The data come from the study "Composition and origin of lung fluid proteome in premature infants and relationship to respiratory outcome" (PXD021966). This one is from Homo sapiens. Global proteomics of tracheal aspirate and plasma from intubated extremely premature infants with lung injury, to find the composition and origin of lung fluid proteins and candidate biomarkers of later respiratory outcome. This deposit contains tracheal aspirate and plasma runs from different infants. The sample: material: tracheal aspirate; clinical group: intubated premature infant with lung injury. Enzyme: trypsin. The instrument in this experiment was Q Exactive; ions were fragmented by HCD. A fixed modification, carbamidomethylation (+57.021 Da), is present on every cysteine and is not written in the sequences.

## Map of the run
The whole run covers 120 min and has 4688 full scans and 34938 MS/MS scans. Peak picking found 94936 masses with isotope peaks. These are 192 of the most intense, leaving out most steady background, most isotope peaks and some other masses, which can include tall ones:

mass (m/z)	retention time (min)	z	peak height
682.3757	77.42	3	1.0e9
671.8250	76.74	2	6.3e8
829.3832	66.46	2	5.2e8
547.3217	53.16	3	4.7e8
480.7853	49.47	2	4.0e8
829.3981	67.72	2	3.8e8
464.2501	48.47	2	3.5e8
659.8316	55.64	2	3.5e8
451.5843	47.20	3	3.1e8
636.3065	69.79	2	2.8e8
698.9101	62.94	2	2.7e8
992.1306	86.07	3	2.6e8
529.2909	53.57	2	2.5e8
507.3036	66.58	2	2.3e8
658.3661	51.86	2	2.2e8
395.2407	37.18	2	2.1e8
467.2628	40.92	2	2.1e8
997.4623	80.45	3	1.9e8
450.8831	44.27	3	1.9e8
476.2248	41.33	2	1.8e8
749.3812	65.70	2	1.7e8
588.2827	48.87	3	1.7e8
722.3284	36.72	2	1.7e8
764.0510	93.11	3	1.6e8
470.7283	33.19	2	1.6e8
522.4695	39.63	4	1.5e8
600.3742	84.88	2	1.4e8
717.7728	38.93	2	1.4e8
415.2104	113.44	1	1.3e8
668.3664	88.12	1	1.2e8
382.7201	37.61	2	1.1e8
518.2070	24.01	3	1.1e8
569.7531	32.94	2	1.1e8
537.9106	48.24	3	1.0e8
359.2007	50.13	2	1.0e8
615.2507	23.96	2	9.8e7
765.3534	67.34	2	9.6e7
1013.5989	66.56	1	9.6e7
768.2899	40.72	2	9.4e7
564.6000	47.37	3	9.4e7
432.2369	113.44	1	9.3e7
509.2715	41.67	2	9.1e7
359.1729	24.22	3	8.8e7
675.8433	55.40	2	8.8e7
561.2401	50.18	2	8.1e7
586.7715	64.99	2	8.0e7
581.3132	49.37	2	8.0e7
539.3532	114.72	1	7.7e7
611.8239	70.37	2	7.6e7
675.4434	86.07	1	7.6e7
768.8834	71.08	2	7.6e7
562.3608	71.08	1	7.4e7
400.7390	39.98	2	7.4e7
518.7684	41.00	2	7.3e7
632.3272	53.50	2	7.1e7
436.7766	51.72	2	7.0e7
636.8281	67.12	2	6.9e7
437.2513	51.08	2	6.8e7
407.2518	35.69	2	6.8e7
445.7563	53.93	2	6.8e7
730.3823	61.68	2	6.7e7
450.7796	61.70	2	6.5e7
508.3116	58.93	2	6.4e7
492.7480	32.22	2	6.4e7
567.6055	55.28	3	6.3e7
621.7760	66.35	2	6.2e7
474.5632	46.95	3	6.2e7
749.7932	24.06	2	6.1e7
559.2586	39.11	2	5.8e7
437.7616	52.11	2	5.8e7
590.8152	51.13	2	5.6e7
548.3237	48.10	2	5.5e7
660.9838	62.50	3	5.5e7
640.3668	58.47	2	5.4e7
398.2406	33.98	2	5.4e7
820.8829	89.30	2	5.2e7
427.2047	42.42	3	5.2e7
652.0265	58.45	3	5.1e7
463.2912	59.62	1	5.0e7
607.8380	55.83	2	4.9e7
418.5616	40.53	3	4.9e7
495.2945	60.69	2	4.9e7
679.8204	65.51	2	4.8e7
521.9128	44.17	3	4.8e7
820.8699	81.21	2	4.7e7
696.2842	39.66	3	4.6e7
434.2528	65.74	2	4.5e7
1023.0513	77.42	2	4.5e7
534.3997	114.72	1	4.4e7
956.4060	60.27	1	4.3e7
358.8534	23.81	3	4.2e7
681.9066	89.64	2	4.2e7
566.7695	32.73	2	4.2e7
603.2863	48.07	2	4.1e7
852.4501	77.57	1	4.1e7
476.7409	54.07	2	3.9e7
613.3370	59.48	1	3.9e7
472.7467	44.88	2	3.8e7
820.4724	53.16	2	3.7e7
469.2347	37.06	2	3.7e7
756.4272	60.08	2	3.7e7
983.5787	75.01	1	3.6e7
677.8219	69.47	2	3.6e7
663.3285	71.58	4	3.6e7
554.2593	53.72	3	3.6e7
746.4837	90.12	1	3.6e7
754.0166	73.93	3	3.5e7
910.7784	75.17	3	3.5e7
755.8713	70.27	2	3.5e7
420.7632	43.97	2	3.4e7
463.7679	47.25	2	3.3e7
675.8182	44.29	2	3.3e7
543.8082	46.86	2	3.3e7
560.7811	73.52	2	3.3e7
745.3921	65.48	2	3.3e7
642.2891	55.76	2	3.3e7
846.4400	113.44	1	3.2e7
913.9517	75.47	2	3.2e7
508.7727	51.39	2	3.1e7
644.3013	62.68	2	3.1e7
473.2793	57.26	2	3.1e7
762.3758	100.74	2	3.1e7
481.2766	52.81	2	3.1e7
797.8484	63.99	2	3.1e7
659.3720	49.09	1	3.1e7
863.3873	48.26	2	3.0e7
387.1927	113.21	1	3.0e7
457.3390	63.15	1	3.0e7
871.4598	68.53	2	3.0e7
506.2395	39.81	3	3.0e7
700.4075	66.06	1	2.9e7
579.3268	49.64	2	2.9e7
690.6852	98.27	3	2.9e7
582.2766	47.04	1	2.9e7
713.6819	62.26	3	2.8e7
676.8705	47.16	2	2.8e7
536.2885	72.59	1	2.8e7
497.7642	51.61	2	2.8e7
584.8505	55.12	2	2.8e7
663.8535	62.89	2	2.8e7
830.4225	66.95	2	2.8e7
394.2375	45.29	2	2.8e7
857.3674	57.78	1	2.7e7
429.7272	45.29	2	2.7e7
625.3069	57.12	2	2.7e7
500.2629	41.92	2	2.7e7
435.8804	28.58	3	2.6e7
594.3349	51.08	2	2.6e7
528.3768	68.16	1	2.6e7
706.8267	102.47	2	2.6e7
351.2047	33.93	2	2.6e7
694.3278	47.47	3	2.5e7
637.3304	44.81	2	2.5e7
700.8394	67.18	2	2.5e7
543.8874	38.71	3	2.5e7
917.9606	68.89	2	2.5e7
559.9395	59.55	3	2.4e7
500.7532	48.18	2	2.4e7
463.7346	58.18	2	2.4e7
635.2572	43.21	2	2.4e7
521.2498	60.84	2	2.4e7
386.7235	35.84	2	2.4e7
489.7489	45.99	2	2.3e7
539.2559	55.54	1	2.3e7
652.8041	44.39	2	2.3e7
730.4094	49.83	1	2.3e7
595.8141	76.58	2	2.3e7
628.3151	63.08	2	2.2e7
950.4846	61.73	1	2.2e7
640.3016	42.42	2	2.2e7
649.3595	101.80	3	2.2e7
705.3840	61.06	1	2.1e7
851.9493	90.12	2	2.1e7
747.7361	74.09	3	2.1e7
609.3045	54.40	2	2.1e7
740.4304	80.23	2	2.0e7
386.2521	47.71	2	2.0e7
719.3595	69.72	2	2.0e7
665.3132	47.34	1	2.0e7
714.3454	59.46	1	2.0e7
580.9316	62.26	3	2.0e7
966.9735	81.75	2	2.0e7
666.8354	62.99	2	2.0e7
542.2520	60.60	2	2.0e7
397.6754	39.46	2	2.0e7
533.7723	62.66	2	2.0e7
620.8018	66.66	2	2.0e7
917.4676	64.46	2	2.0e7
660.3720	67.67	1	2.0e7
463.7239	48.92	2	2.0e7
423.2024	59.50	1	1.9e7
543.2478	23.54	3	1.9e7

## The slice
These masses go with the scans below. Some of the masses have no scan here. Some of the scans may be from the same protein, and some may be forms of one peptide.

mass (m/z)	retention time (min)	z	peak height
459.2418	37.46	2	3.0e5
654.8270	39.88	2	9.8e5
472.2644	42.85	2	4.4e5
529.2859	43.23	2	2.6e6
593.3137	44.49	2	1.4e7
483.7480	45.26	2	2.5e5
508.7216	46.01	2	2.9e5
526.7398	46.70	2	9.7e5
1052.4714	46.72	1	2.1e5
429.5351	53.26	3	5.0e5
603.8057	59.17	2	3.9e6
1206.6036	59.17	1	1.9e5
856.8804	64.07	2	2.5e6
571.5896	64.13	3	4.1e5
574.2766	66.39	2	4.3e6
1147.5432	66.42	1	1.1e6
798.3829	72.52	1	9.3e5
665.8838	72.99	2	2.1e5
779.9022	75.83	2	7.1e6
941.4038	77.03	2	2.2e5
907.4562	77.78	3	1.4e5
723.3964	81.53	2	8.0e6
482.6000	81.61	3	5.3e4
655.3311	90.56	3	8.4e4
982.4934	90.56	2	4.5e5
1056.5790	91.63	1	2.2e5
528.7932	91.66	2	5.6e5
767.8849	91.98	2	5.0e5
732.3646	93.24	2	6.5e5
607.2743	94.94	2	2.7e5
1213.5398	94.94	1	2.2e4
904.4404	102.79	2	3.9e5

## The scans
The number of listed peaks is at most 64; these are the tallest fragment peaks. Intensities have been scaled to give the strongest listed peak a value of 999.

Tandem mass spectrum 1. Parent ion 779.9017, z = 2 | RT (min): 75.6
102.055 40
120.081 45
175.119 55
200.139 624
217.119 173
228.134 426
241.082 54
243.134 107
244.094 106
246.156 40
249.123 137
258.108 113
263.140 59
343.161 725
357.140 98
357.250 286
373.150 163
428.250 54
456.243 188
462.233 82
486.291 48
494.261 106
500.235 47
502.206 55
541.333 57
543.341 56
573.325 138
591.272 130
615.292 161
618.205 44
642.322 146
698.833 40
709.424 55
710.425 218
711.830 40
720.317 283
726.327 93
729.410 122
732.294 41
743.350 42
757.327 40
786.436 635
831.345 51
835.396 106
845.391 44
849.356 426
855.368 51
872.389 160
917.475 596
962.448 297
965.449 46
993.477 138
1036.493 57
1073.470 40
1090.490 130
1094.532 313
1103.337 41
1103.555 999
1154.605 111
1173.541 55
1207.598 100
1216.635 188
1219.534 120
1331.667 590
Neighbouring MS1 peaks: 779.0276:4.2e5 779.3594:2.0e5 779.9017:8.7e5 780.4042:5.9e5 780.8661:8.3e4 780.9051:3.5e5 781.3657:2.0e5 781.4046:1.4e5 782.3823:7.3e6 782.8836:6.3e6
Likeliest peptide: NIDIWMGGVSEPLK, probability 99%
Annotation: immonium E at 102.055 | a_2 at 200.139 | b_2 at 228.134 | b_3 at 343.161 | y_3 at 357.250 | a_4 at 428.250 | b_4 at 456.243 | y_4 at 486.291 | y_5 at 573.325 | b_5 at 642.322 | y_7 at 729.410 | y_8 at 786.436 | y_9 at 917.475 | y_10 at 1103.555 | y_11 at 1216.635 | y_12 at 1331.667

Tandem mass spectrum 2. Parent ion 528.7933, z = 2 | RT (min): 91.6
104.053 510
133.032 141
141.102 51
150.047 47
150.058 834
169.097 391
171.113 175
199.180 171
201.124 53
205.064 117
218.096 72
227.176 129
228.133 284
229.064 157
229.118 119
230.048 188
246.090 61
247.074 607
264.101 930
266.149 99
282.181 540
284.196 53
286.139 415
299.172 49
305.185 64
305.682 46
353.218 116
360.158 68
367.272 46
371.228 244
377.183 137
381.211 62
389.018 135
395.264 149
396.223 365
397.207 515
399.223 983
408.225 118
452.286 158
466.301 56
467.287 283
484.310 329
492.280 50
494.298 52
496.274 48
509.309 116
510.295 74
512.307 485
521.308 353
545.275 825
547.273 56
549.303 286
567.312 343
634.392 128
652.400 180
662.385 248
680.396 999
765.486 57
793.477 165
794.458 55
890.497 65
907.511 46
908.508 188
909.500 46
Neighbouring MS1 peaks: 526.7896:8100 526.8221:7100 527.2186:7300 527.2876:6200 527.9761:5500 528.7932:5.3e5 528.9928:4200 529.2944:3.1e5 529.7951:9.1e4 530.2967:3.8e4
Likeliest peptide: IGLDLPALNM, probability 99%
Annotation: immonium M at 104.053 | internal PA-CO at 141.102 | y_1 at 150.058 | internal PA at 169.097 | b_2 at 171.113 | internal LD-CO at 201.124 | internal LN at 228.133 | internal LD at 229.118 | y_2-H2O at 246.090 | y_2-NH3 at 247.074 | y_2 at 264.101 | internal LPA at 282.181 | b_3 at 284.196 | internal GLD at 286.139 | internal ALN at 299.172 | y_3-NH3 at 360.158 | a_4 at 371.228 | y_3 at 377.183 | b_4-H2O at 381.211 | internal LPAL at 395.264 | internal PALN at 396.223 | internal DLPA at 397.207 | b_4 at 399.223 | a_5 at 484.310 | b_5-H2O at 494.298 | b_5 at 512.307 | y_5 at 545.275 | a_7 at 652.400 | b_7-H2O at 662.385 | b_7 at 680.396 | a_8 at 765.486 | b_8 at 793.477 | b_9-NH3 at 890.497

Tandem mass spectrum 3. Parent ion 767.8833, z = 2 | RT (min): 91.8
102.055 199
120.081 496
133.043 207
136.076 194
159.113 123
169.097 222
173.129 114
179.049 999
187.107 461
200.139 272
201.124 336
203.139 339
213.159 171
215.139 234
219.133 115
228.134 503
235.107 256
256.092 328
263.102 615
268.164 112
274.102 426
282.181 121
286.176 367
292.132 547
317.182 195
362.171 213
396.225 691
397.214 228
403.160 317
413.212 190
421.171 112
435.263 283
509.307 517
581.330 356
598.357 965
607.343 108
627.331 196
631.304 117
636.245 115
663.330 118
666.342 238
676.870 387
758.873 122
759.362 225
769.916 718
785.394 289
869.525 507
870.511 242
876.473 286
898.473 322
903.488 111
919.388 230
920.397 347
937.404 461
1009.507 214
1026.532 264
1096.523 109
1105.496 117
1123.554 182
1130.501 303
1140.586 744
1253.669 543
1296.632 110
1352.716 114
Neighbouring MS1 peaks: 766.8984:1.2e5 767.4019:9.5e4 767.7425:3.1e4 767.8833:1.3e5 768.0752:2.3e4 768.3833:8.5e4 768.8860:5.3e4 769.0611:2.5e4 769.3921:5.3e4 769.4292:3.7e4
Likeliest peptide: DFVNCSTLPALNLA, probability 99%
Annotation: immonium F at 120.081 | immonium C(cam) at 133.043 | y_2 at 203.139 | a_2 at 235.107 | b_2 at 263.102 | internal LPA at 282.181 | y_3 at 317.182 | b_3 at 362.171 | internal PALN at 396.225 | internal PALNL at 509.307 | y_6-NH3 at 581.330 | y_6 at 598.357 | b_5 at 636.245 | parent-H2O^2 at 758.873 | parent-NH3^2 at 759.362 | b_8 at 937.404 | b_10 at 1105.496

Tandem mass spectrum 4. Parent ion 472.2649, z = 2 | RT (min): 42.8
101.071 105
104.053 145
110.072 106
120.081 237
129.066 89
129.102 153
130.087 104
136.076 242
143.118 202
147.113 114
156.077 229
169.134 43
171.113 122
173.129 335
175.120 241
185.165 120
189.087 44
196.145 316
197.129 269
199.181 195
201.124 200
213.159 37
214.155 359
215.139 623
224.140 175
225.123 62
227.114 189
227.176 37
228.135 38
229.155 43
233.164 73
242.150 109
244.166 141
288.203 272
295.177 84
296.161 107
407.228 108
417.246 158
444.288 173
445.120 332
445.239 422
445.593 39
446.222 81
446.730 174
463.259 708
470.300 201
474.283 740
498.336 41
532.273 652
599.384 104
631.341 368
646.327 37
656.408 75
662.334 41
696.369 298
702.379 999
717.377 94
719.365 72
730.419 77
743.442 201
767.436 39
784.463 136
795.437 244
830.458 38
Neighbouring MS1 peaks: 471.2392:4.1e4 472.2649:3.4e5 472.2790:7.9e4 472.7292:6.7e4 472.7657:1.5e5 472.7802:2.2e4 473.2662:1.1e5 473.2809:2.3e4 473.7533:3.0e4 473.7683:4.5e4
Likeliest peptide: QIAVDEIR, probability 99%
Annotation: a_1 at 101.071 | y_1 at 175.120 | a_2 at 214.155 | b_2-H2O at 224.140 | b_2-NH3 at 225.123 | b_2 at 242.150 | y_2 at 288.203 | b_3-H2O at 295.177 | b_3-NH3 at 296.161 | y_3 at 417.246 | parent-H2O^2 at 463.259 | y_4 at 532.273 | y_5 at 631.341 | y_6 at 702.379

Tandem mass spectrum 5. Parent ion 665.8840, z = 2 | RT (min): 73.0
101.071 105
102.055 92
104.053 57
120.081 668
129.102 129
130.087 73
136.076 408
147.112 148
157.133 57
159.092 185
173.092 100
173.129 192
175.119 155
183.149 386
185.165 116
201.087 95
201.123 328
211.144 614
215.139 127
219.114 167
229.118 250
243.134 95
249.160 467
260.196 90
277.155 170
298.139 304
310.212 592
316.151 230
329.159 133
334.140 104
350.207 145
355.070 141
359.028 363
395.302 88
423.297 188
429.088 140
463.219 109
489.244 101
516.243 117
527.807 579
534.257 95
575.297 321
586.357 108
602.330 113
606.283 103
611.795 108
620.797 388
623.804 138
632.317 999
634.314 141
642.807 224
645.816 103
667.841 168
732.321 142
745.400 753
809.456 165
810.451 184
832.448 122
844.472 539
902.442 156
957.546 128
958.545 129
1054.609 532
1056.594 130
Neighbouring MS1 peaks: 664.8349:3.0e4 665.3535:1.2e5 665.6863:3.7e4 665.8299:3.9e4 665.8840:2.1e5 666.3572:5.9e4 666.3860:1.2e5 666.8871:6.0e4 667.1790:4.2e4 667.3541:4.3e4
Likeliest peptide: YLPLVLGPTAMR, probability 99%
Annotation: immonium M at 104.053 | immonium Y at 136.076 | y_1 at 175.119 | a_2 at 249.160 | b_2 at 277.155 | internal PLV at 310.212 | internal LPLV at 423.297 | y_10^2 at 527.807 | y_5 at 575.297 | b_5 at 586.357 | y_6 at 632.317 | y_7 at 745.400 | y_8 at 844.472 | y_9 at 957.546 | y_9 isotope at 958.545 | y_10 at 1054.609

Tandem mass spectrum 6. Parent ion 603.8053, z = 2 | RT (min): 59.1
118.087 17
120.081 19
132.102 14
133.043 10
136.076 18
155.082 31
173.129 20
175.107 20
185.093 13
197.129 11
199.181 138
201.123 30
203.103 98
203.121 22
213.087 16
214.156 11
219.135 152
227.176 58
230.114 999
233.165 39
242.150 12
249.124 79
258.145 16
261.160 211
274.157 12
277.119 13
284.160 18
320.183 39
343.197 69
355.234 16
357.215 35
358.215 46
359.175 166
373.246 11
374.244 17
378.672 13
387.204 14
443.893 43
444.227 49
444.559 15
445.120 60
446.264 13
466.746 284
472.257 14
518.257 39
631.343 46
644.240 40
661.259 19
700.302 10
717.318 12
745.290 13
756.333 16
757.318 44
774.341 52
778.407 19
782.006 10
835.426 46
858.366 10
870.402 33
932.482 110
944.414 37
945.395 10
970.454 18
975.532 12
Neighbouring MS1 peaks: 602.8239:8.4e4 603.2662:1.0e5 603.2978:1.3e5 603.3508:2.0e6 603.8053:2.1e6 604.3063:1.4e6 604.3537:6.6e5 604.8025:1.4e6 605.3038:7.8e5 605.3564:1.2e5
Likeliest peptide: IICDNTGITTV, probability 99%
Annotation: y_1 at 118.087 | immonium C(cam) at 133.043 | a_2 at 199.181 | y_2-H2O at 201.123 | y_2 at 219.135 | b_2 at 227.176 | y_3 at 320.183 | b_3 at 387.204 | b_6-NH3 at 700.302 | b_6 at 717.318 | b_7-H2O at 756.333 | b_7-NH3 at 757.318 | b_7 at 774.341 | b_8-NH3 at 870.402 | b_9-H2O at 970.454

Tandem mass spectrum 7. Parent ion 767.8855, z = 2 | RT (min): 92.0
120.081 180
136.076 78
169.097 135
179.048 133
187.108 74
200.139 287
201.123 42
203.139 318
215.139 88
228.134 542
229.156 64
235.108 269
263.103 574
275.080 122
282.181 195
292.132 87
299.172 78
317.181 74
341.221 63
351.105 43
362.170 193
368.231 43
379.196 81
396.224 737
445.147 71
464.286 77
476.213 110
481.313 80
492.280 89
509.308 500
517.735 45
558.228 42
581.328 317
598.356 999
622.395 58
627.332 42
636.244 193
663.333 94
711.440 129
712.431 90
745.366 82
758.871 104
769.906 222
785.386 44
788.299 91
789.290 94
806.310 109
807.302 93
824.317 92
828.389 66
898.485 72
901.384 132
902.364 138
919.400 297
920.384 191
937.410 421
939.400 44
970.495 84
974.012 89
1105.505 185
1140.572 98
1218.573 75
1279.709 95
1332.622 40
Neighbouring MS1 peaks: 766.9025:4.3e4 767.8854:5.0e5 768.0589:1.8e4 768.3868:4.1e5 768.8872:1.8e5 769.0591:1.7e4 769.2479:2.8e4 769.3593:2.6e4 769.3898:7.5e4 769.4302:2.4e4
Same precursor as scan 3 and at about the same time. Shared peaks include that scan's b_2, b_3, b_5, b_8, b_10, y_2, y_3 and y_6.
Likeliest peptide: DFVNCSTLPALNLA, probability 99%
Annotation: immonium F at 120.081 | internal PA at 169.097 | internal LN-CO at 200.139 | y_2 at 203.139 | internal TL at 215.139 | internal LN at 228.134 | a_2 at 235.108 | b_2 at 263.103 | internal NC at 275.080 | internal LPA at 282.181 | y_3-H2O at 299.172 | y_3 at 317.181 | internal LNL at 341.221 | b_3 at 362.170 | internal PALN at 396.224 | b_4 at 476.213 | internal PALNL at 509.308 | y_6-NH3 at 581.328 | y_6 at 598.356 | b_5 at 636.244 | y_7 at 711.440 | parent-H2O^2 at 758.871 | b_7-H2O at 806.310 | b_7-NH3 at 807.302 | b_7 at 824.317 | b_8-H2O at 919.400 | b_8-NH3 at 920.384 | b_8 at 937.410 | b_10 at 1105.505 | b_11 at 1218.573 | b_12 at 1332.622

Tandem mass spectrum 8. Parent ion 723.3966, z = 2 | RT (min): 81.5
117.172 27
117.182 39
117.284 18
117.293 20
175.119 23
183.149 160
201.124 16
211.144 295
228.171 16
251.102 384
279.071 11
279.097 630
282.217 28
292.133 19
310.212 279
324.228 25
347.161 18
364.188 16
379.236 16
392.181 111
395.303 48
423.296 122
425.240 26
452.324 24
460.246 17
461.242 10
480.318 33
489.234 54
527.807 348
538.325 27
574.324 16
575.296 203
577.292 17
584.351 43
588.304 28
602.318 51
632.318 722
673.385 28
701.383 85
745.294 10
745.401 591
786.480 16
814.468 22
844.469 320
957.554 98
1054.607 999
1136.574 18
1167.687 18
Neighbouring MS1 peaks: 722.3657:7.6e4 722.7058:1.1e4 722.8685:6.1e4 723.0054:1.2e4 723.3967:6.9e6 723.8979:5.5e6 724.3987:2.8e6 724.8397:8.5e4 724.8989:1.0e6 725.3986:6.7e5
Relative to scan 5, the neutral mass is about 115.03 Da heavier. Recurring here: scan 5's y_1, y_5, y_6, y_7, y_8, y_9, y_10 and y_10^2. Moved by the same mass: that scan's b_2 to 392.181 (b_3 here), b_5 to 701.383 (b_6 here).
Likeliest peptide: DYLPLVLGPTAMR, probability 99%
Annotation: y_1 at 175.119 | internal LP-CO at 183.149 | internal LP at 211.144 | a_2 at 251.102 | b_2 at 279.097 | internal PLV at 310.212 | internal LPL at 324.228 | a_3 at 364.188 | b_3 at 392.181 | internal LPLV at 423.296 | a_4 at 461.242 | internal PLVLG at 480.318 | b_4 at 489.234 | y_10^2 at 527.807 | a_5 at 574.324 | y_5 at 575.296 | y_11^2 at 584.351 | b_5 at 602.318 | y_6 at 632.318 | b_6 at 701.383 | y_7 at 745.401 | a_7 at 786.480 | b_7 at 814.468 | y_8 at 844.469 | y_9 at 957.554 | y_10 at 1054.607 | y_11 at 1167.687

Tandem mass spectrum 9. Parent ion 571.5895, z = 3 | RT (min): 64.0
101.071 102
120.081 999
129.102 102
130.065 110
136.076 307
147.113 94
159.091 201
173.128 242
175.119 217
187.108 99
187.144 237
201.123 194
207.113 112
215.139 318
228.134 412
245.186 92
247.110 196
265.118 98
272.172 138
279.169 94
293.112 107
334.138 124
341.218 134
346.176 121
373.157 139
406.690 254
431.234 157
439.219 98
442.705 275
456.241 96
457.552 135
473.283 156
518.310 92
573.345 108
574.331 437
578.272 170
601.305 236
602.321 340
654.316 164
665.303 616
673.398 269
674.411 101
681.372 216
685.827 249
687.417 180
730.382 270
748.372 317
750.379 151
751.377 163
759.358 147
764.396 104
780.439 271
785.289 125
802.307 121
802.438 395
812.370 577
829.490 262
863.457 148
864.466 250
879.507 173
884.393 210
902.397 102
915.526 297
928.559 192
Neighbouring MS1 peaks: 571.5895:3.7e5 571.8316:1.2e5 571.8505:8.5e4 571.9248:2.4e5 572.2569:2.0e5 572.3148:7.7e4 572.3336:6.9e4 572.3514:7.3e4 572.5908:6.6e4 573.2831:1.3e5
Likeliest peptide: WWENEGVFSM[Oxidation]QQR, probability 99%
Annotation: immonium Q at 101.071 | immonium F at 120.081 | immonium W at 159.091 | y_1 at 175.119 | y_6^2 at 406.690 | y_3 at 431.234 | y_4 at 578.272 | y_5-CH4SO at 601.305 | y_5 at 665.303 | y_6-CH4SO at 748.372 | b_6-NH3 at 785.289 | b_6 at 802.307 | y_6 at 812.370

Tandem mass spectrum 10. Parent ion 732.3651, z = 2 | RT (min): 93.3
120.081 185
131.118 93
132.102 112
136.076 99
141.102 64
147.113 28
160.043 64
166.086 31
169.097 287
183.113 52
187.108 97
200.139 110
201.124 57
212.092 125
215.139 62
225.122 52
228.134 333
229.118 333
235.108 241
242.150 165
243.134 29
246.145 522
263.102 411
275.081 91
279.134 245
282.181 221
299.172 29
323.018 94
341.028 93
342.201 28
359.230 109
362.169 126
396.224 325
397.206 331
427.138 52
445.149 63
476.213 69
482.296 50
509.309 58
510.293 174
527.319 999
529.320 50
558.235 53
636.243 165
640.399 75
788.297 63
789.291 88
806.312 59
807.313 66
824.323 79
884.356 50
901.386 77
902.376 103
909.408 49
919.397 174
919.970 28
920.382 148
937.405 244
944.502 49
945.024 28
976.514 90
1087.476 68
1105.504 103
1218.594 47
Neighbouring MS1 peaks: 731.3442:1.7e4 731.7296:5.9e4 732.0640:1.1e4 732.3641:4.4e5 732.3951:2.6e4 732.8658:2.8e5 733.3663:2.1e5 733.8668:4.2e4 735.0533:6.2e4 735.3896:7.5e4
Compared with scan 3, the neutral mass is about 71.04 Da lighter. The peaks in common include that scan's b_2, b_3, b_5, b_8 and b_10. Shifted by that mass: that scan's y_2 to 132.102 (y_1 here), y_3 to 246.145 (y_2 here), y_6 to 527.319 (y_5 here).
Likeliest peptide: DFVNCSTLPALNL, probability 99%
Annotation: immonium F at 120.081 | y_1 at 132.102 | internal PA-CO at 141.102 | internal PA at 169.097 | internal TL at 215.139 | y_2-H2O at 228.134 | y_2-NH3 at 229.118 | a_2 at 235.108 | y_2 at 246.145 | b_2 at 263.102 | internal NC at 275.081 | internal LPA at 282.181 | internal ALN at 299.172 | y_3-NH3 at 342.201 | y_3 at 359.230 | b_3 at 362.169 | internal PALN at 396.224 | b_4 at 476.213 | y_5-NH3 at 510.293 | y_5 at 527.319 | b_5 at 636.243 | y_6 at 640.399 | b_7-H2O at 806.312 | b_7 at 824.323 | a_8 at 909.408 | b_8-H2O at 919.397 | b_8-NH3 at 920.382 | b_8 at 937.405 | b_10-H2O at 1087.476 | b_10 at 1105.504

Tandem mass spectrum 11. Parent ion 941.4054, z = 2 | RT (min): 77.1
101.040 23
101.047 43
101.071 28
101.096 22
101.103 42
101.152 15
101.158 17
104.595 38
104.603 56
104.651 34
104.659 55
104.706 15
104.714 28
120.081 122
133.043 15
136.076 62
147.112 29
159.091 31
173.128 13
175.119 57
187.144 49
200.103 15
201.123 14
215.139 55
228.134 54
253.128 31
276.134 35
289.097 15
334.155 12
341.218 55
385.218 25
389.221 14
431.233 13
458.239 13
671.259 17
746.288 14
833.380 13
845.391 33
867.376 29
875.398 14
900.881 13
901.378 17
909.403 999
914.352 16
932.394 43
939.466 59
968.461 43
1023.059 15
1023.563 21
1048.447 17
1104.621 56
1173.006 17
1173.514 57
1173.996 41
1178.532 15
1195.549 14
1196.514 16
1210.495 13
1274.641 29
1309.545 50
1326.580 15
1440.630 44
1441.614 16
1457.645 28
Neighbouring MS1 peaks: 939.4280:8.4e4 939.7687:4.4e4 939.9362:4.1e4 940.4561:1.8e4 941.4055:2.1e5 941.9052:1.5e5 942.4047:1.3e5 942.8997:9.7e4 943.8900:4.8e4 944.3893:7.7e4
Likeliest peptide: FWWENEGVFSM[Oxidation]QQR plus a sodium ion in place of a proton (+21.982 Da), site not determined, probability 30%
Annotation: immonium Q at 101.071 | immonium F at 120.081 | immonium W at 159.091 | y_1 at 175.119 | b_2 at 334.155 | y_3 at 431.233 | b_4 at 671.259 | parent-CH4SO^2 at 909.403 | b_6 at 914.352 | parent-H2O^2 at 932.394 | y_8 at 968.461

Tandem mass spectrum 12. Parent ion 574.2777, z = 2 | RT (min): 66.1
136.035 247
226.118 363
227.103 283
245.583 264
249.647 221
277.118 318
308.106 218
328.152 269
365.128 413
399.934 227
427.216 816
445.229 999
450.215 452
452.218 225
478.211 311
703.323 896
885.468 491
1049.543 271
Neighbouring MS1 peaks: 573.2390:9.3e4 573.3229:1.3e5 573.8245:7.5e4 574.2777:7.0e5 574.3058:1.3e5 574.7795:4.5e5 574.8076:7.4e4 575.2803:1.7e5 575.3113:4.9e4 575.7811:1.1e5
Likeliest peptide: FCGLPQPETV, probability 85%
Annotation: internal PQ at 226.118 | internal PE at 227.103 | b_2 at 308.106 | internal PET at 328.152 | b_3 at 365.128 | y_4-H2O at 427.216 | y_4 at 445.229 | a_4 at 450.215 | internal PQPE at 452.218 | b_4 at 478.211 | b_6 at 703.323

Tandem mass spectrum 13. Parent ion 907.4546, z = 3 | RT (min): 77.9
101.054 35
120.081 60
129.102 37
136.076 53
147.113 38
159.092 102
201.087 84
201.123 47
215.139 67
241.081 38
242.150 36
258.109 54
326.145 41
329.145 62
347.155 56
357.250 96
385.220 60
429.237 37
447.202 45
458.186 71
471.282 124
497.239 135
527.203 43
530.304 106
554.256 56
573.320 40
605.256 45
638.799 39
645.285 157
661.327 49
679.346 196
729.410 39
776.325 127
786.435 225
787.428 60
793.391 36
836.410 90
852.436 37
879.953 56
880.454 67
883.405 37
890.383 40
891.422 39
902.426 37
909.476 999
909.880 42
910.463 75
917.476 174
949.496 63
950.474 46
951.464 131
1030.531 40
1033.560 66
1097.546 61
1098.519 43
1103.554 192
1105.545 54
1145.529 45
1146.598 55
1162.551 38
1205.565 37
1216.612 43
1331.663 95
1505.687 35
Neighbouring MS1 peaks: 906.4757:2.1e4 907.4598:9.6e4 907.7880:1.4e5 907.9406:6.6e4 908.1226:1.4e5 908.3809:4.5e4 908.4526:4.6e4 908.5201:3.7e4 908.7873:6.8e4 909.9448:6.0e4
Compared with scan 1, the neutral mass is about 1161.55 Da heavier. Shared peaks include that scan's y_3, y_5, y_7, y_8, y_9, y_10 and y_12.
Likeliest peptide: KLMEQYGTPNNIDIWMGGVSEPLK, probability 99%
Annotation: y_1-H2O at 129.102 | immonium Y at 136.076 | y_1 at 147.113 | immonium W at 159.092 | internal PNN at 326.145 | y_3 at 357.250 | internal PNNID at 554.256 | y_5 at 573.320 | b_11^2 at 638.799 | y_7 at 729.410 | y_8 at 786.435 | b_6 at 793.391 | b_15^2 at 902.426 | y_9 at 917.476 | b_8 at 951.464 | y_10 at 1103.554 | b_10-NH3 at 1145.529 | b_10 at 1162.551 | y_12 at 1331.663

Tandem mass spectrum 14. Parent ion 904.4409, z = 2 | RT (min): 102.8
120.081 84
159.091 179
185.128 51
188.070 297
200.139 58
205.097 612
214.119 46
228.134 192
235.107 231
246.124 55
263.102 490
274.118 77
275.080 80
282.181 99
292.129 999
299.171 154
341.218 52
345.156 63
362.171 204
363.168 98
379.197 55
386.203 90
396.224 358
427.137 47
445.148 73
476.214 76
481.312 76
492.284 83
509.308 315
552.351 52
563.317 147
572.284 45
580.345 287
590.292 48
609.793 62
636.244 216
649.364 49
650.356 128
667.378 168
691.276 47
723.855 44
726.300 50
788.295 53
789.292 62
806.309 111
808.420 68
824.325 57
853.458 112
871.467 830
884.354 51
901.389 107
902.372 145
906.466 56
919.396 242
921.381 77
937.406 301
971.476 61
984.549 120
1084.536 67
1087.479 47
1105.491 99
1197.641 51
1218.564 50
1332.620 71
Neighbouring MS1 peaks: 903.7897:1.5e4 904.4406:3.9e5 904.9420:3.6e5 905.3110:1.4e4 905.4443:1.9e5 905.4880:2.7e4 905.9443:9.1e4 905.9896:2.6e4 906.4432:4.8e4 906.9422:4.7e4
Against scan 7, the neutral mass is about 273.11 Da heavier. Shared peaks include scan 7's b_2, b_3, b_4, b_5, b_7, b_8, b_10 and b_12. Shifted by that mass: scan 7's y_3 to 590.292 (y_5 here), y_6 to 871.467 (y_8 here), y_7 to 984.549 (y_9 here).
Likeliest peptide: DFVNCSTLPALNLASW, probability 99%
Annotation: immonium F at 120.081 | immonium W at 159.091 | internal AL at 185.128 | internal LN-CO at 200.139 | y_1 at 205.097 | internal VN at 214.119 | internal LN at 228.134 | a_2 at 235.107 | b_2 at 263.102 | y_2-H2O at 274.118 | internal NC at 275.080 | internal LPA at 282.181 | y_2 at 292.129 | internal ALN at 299.171 | internal LNL at 341.218 | y_3-H2O at 345.156 | b_3 at 362.171 | y_3 at 363.168 | internal NLAS at 386.203 | internal PALN at 396.224 | b_4 at 476.214 | internal PALNL at 509.308 | y_5-H2O at 572.284 | internal PALNLA at 580.345 | y_5 at 590.292 | b_5 at 636.244 | b_7-H2O at 806.309 | b_7 at 824.325 | y_8-H2O at 853.458 | y_8 at 871.467 | b_8-H2O at 919.396 | b_8 at 937.406 | y_9 at 984.549 | b_10-H2O at 1087.479 | b_10 at 1105.491 | b_12 at 1332.620

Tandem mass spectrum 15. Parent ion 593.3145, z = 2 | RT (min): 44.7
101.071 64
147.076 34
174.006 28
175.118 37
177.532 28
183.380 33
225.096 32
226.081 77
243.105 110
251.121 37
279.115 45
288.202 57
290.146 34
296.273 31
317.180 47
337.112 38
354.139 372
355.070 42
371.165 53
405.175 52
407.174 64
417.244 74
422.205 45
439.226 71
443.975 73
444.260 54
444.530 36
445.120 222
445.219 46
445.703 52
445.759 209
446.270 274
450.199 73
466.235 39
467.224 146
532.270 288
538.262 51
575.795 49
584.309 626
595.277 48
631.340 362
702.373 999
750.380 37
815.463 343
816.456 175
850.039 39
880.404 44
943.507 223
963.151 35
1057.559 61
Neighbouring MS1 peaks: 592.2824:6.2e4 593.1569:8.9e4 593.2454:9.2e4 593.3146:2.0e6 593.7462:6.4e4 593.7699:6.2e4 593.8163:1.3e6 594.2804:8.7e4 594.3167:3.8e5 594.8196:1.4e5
Compared with scan 4, this peptide measures about 242.10 Da heavier. Shared peaks include scan 4's y_1, y_2, y_3, y_4, y_5 and y_6.
Likeliest peptide: QNQIAVDEIR, probability 99%
Annotation: a_1 at 101.071 | y_1 at 175.118 | b_2-H2O at 225.096 | b_2-NH3 at 226.081 | b_2 at 243.105 | y_2 at 288.202 | b_3-NH3 at 354.139 | b_3 at 371.165 | y_3 at 417.244 | b_4-H2O at 466.235 | b_4-NH3 at 467.224 | y_4 at 532.270 | b_5-NH3 at 538.262 | parent-H2O^2 at 584.309 | y_5 at 631.340 | y_6 at 702.373 | y_7 at 815.463 | b_8-H2O at 880.404 | y_8 at 943.507 | y_9 at 1057.559

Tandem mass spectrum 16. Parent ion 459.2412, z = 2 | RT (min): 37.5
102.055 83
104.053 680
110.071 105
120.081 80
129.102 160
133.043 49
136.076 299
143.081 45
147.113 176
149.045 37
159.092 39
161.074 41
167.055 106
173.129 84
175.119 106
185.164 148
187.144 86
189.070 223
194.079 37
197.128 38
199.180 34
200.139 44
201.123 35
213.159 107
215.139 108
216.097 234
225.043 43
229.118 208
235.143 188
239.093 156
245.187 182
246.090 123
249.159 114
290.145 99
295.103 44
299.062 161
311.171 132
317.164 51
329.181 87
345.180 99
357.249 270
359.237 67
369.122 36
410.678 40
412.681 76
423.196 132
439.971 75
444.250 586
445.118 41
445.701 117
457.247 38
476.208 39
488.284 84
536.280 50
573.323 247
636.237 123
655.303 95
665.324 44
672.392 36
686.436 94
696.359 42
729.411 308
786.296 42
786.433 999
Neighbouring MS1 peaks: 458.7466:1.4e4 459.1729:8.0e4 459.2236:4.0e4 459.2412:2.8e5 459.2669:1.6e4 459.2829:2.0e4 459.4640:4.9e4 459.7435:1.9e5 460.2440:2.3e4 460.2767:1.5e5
Compared with scan 1, this peptide measures about 641.32 Da lighter. Shared peaks include that scan's y_3, y_5, y_7 and y_8.
Likeliest peptide: MGGVSEPLK, probability 99%
Annotation: immonium E at 102.055 | immonium M at 104.053 | y_1-H2O at 129.102 | y_1 at 147.113 | a_2 at 161.074 | b_2 at 189.070 | b_3 at 246.090 | y_3 at 357.249 | y_5 at 573.323 | y_6 at 672.392 | y_7 at 729.411 | y_8 at 786.433

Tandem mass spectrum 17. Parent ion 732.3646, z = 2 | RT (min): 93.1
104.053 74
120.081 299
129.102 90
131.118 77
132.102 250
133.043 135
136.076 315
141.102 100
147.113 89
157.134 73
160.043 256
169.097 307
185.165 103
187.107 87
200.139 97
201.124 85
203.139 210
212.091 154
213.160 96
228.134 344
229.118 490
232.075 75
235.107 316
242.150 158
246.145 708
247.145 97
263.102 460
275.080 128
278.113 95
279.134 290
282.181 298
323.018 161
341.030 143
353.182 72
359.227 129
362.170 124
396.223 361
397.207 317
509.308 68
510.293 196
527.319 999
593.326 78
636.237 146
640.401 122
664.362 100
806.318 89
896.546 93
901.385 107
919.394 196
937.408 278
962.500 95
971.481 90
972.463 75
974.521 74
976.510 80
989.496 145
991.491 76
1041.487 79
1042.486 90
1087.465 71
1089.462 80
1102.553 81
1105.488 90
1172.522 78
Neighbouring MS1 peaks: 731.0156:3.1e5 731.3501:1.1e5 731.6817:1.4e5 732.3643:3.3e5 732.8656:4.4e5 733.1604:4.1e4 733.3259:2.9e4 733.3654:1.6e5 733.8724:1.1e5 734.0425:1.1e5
Same precursor as scan 10 and at about the same time. Shared peaks include that scan's b_5, b_8, b_10, y_1, y_2, y_3, y_5 and y_6.
Likeliest peptide: DFVNCSTLPALNL, probability 99%
Annotation: immonium F at 120.081 | y_1 at 132.102 | immonium C(cam) at 133.043 | internal PA-CO at 141.102 | internal PA at 169.097 | y_2-H2O at 228.134 | y_2-NH3 at 229.118 | a_2 at 235.107 | y_2 at 246.145 | internal FV at 247.145 | b_2 at 263.102 | internal NC at 275.080 | internal LPA at 282.181 | y_3 at 359.227 | b_3 at 362.170 | internal PALN at 396.223 | y_5-NH3 at 510.293 | y_5 at 527.319 | b_5 at 636.237 | y_6 at 640.401 | b_7-H2O at 806.318 | b_8-H2O at 919.394 | b_8 at 937.408 | y_9-NH3 at 971.481 | y_10 at 1102.553 | b_10 at 1105.488

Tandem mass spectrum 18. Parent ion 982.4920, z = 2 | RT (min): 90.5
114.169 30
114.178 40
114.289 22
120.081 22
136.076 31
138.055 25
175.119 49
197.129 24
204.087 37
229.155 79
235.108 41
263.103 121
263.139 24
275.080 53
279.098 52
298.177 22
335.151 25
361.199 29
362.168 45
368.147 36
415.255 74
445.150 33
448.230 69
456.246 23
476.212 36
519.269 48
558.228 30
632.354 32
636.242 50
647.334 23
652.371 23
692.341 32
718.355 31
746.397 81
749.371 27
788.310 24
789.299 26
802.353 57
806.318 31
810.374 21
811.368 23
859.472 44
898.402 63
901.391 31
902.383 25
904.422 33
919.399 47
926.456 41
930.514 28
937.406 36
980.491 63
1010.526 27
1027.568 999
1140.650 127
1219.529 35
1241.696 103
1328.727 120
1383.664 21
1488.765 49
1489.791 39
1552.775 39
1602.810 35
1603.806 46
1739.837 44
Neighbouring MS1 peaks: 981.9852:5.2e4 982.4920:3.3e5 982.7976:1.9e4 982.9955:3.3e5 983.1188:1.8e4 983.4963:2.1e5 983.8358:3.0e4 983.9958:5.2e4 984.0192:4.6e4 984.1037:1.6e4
Relative to scan 14, the neutral mass is about 156.10 Da heavier. The peaks in common include scan 14's b_2, b_3, b_4, b_5 and b_8. Moved by the same mass: that scan's y_1 to 361.199 (y_2 here), y_2 to 448.230 (y_3 here), y_3 to 519.269 (y_4 here), y_5 to 746.397 (y_6 here), y_8 to 1027.568 (y_9 here).
Likeliest peptide: DFVNCSTLPALNLASWR, probability 99%
Annotation: immonium F at 120.081 | y_1 at 175.119 | a_2 at 235.108 | b_2 at 263.103 | internal NC at 275.080 | y_2 at 361.199 | b_3 at 362.168 | y_3 at 448.230 | b_4 at 476.212 | y_4 at 519.269 | y_5 at 632.354 | b_5 at 636.242 | y_6 at 746.397 | b_7-H2O at 806.318 | y_7 at 859.472 | b_8-H2O at 919.399 | y_8 at 930.514 | b_8 at 937.406 | y_9-NH3 at 1010.526 | y_9 at 1027.568 | y_10 at 1140.650 | y_11 at 1241.696 | y_12 at 1328.727 | y_13 at 1488.765 | y_14 at 1602.810 | y_14 isotope at 1603.806

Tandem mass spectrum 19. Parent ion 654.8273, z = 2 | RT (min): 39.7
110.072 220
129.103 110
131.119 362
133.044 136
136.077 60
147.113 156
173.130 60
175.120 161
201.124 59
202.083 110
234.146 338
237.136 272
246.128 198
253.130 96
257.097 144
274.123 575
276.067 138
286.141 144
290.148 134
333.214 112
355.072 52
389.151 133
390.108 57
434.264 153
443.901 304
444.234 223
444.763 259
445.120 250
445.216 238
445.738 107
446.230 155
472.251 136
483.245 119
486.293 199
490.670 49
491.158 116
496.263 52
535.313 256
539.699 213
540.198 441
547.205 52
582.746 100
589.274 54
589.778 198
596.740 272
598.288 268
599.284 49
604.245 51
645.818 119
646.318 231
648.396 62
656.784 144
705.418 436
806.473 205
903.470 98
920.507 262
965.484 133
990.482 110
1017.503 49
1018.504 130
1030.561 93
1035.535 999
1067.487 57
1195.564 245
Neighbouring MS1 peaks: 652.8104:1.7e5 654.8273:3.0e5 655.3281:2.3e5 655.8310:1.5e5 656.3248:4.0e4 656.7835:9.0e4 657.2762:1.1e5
Likeliest peptide: ICDNTGITTVSK, probability 99%
Annotation: y_1-H2O at 129.103 | immonium C(cam) at 133.044 | y_1 at 147.113 | internal TV-CO at 173.130 | internal TV at 201.124 | y_2 at 234.146 | a_2 at 246.128 | b_2 at 274.123 | internal CD at 276.067 | y_3 at 333.214 | b_3 at 389.151 | internal CDN at 390.108 | y_4 at 434.264 | internal CDNT at 491.158 | y_5 at 535.313 | y_11-NH3^2 at 589.778 | y_11^2 at 598.288 | b_5 at 604.245 | parent-H2O^2 at 645.818 | parent-NH3^2 at 646.318 | y_6 at 648.396 | y_7 at 705.418 | y_8 at 806.473 | y_9 at 920.507 | y_10-NH3 at 1018.504 | y_10 at 1035.535 | y_11 at 1195.564

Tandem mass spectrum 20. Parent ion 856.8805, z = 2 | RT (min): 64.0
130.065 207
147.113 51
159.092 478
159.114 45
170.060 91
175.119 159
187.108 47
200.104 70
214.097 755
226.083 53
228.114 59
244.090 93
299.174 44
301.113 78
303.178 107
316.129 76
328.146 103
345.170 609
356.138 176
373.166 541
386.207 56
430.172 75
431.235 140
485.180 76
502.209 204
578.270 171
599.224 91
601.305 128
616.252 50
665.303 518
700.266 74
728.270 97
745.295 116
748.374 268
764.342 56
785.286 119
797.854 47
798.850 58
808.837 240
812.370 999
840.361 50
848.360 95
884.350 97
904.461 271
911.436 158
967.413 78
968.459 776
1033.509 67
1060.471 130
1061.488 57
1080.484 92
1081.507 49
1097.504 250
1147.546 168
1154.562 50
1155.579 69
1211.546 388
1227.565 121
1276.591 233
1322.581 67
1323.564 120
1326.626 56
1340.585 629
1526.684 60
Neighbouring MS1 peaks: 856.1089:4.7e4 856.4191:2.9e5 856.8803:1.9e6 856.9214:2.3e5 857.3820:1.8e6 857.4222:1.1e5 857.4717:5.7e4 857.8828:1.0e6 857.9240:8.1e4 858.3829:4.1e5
Same neutral mass as scan 9, in a different charge state and at about the same time. The peaks in common include that scan's y_1, y_3, y_4, y_5 and y_6.
Likeliest peptide: WWENEGVFSM[Oxidation]QQR, probability 99%
Annotation: immonium W at 159.092 | y_1 at 175.119 | internal EN-H2O at 226.083 | internal EN at 244.090 | internal NEG at 301.113 | y_2 at 303.178 | internal WE at 316.129 | a_2 at 345.170 | b_2 at 373.166 | internal WEN at 430.172 | y_3 at 431.235 | b_3 at 502.209 | y_4 at 578.270 | b_4-NH3 at 599.224 | y_5-CH4SO at 601.305 | b_4 at 616.252 | y_5 at 665.303 | b_5-NH3 at 728.270 | b_5 at 745.295 | y_6-CH4SO at 748.374 | b_6-NH3 at 785.286 | y_6 at 812.370 | parent-NH3^2 at 848.360 | b_7-NH3 at 884.350 | y_8-CH4SO at 904.461 | y_7 at 911.436 | y_8 at 968.459 | y_9-CH4SO at 1033.509 | y_9-NH3 at 1080.484 | y_9 at 1097.504 | y_10-CH4SO at 1147.546 | y_10 at 1211.546 | y_11-CH4SO at 1276.591 | y_11-H2O at 1322.581 | y_11-NH3 at 1323.564 | y_11 at 1340.585

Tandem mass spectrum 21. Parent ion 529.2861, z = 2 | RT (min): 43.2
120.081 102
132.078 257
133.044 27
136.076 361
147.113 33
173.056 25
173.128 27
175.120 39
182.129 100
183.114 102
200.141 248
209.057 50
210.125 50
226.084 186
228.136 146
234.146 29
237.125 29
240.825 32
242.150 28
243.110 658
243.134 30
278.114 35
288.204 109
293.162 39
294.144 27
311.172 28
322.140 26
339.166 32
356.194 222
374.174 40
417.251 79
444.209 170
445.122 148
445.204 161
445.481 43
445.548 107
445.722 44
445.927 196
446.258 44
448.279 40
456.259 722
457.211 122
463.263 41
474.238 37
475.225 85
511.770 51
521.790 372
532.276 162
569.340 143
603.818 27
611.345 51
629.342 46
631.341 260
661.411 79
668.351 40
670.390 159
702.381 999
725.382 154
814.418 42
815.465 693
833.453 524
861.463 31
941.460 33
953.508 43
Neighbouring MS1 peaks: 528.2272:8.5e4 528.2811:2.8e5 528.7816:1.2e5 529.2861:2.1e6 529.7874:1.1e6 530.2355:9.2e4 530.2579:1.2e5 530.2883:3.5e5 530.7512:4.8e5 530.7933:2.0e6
Compared with scan 4, this peptide measures about 114.04 Da heavier. Recurring here: that scan's y_1, y_2, y_3, y_4, y_5 and y_6. Moved by the same mass: that scan's b_2 to 356.194 (b_3 here).
Likeliest peptide: NQIAVDEIR, probability 99%
Annotation: y_1 at 175.120 | b_2-NH3 at 226.084 | b_2 at 243.110 | y_2 at 288.204 | b_3-NH3 at 339.166 | b_3 at 356.194 | y_3 at 417.251 | y_8-H2O^2 at 463.263 | y_4 at 532.276 | y_5 at 631.341 | y_6 at 702.381 | y_7 at 815.465

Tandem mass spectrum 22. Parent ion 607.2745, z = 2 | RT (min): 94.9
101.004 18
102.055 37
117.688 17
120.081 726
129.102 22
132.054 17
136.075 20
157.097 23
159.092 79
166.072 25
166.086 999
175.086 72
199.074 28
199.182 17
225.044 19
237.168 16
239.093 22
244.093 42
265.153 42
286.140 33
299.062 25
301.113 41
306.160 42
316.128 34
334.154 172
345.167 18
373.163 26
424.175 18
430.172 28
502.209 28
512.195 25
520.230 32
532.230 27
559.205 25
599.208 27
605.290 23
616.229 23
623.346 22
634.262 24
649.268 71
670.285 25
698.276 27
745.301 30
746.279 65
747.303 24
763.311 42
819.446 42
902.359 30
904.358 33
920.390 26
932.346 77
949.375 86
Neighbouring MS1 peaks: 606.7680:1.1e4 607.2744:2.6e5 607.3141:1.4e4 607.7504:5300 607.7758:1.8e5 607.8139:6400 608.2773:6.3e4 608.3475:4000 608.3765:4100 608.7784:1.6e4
Likeliest peptide: FWWENEGVF, probability 90%
Annotation: immonium E at 102.055 | immonium F at 120.081 | internal GV-CO at 129.102 | internal GV at 157.097 | immonium W at 159.092 | y_1 at 166.086 | internal EN at 244.093 | y_2 at 265.153 | internal NEG at 301.113 | a_2 at 306.160 | internal WE at 316.128 | b_2 at 334.154 | internal WW-CO at 345.167 | internal WW at 373.163 | internal WEN at 430.172 | b_3 at 520.230 | b_4 at 649.268 | b_5-H2O at 745.301 | b_5-NH3 at 746.279 | b_5 at 763.311 | b_7-NH3 at 932.346 | b_7 at 949.375

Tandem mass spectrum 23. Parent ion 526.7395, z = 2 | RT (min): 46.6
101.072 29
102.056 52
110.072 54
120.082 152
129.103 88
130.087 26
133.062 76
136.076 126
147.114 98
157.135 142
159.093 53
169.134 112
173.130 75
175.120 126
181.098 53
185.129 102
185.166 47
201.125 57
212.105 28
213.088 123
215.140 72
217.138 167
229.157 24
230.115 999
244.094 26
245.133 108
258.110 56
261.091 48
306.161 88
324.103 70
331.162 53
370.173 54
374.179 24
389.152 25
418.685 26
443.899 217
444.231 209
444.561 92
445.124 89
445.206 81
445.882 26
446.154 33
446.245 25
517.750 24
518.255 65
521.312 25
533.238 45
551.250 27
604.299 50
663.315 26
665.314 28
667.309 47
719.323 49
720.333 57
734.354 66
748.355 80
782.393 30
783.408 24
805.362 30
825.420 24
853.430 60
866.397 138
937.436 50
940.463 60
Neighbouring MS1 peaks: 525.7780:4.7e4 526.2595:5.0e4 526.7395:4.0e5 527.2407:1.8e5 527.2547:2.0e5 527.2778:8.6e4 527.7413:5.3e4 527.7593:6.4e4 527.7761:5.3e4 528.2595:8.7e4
Likeliest peptide: LMEQYGTPN, probability 99%
Annotation: immonium Q at 101.072 | immonium E at 102.056 | y_1 at 133.062 | immonium Y at 136.076 | y_2-H2O at 212.105 | y_2-NH3 at 213.088 | a_2 at 217.138 | y_2 at 230.115 | b_2 at 245.133 | y_3 at 331.162 | y_4-H2O at 370.173 | b_3 at 374.179 | internal MEQ at 389.152 | y_5-H2O at 533.238 | y_5 at 551.250 | b_7-H2O at 805.362

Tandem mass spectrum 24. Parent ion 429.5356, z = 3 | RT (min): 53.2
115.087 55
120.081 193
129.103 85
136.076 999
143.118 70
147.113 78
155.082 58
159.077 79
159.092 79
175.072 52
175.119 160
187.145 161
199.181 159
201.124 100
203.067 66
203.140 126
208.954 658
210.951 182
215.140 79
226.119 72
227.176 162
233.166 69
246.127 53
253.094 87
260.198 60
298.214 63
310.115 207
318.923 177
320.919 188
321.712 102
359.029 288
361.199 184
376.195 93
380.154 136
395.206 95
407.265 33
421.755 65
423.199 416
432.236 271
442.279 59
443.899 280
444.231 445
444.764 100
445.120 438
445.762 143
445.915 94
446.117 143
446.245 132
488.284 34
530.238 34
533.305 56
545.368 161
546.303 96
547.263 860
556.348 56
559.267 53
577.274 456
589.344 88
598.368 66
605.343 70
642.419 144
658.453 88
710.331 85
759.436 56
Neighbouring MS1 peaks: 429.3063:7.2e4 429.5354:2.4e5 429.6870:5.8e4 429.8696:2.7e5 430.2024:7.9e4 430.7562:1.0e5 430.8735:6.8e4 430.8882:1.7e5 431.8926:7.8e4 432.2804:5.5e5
Likeliest peptide: DHGLPGYN[Deamidated]AWR, probability 99%
Annotation: immonium Y at 136.076 | immonium W at 159.092 | y_1 at 175.119 | b_2 at 253.094 | b_3 at 310.115 | y_2 at 361.199 | a_4 at 395.206 | b_4 at 423.199 | y_3 at 432.236 | y_4-NH3 at 530.238 | y_4 at 547.263 | b_6-H2O at 559.267 | b_6 at 577.274 | y_5 at 710.331

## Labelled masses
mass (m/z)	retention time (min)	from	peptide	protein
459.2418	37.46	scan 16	MGGVSEPLK	MPO
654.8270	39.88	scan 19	ICDNTGITTVSK	MPO
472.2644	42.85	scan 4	QIAVDEIR	MPO
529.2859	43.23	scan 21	NQIAVDEIR	MPO
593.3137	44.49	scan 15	QNQIAVDEIR	MPO
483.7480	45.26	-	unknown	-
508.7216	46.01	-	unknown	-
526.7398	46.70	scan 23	LMEQYGTPN	MPO
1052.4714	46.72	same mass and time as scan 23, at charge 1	LMEQYGTPN	MPO
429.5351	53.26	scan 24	DHGLPGYN[Deamidated]AWR	MPO (or a close relative)
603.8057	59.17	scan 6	IICDNTGITTV	MPO (or a close relative)
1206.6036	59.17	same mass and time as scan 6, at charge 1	IICDNTGITTV	MPO (or a close relative)
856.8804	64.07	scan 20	WWENEGVFSM[Oxidation]QQR	MPO
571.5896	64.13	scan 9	WWENEGVFSM[Oxidation]QQR	MPO
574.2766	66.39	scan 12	FCGLPQPETV	MPO
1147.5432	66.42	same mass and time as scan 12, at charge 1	FCGLPQPETV	MPO
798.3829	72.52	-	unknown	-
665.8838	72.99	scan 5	YLPLVLGPTAMR	MPO
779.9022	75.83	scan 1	NIDIWMGGVSEPLK	MPO
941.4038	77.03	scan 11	FWWENEGVFSM[Oxidation]QQR and a sodium ion in place of a proton (+21.982 Da), position not fixed by the fragments (only a guess)	MPO, if the peptide is right
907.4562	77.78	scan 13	KLMEQYGTPNNIDIWMGGVSEPLK	MPO
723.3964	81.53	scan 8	DYLPLVLGPTAMR	MPO
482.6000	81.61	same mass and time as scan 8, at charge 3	DYLPLVLGPTAMR	MPO
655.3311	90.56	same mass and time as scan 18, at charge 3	DFVNCSTLPALNLASWR	MPO
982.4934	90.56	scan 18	DFVNCSTLPALNLASWR	MPO
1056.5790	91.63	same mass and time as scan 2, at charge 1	IGLDLPALNM	MPO
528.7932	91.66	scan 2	IGLDLPALNM	MPO
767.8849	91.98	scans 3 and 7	DFVNCSTLPALNLA	MPO
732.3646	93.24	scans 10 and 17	DFVNCSTLPALNL	MPO
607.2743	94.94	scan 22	FWWENEGVF	MPO
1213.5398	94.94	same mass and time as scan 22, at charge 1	FWWENEGVF	MPO
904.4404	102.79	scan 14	DFVNCSTLPALNLASW	MPO

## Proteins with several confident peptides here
- Scans 1, 2, 3, 4, 5, 6, 7, 8, 9, 10, 12, 13, 14, 15, 16, 17, 18, 19, 20, 21, 22, 23 and 24: 20 peptides of Myeloperoxidase (MPO, P05164). These scans cover residues 461-473, 560-569, 579-588, 593-603, 605-614, 629-652, 678-691, 702-714 and 726-742 of its 745 residues. 2 of the peptides could also come from a close relative. Scan 11 may belong here too.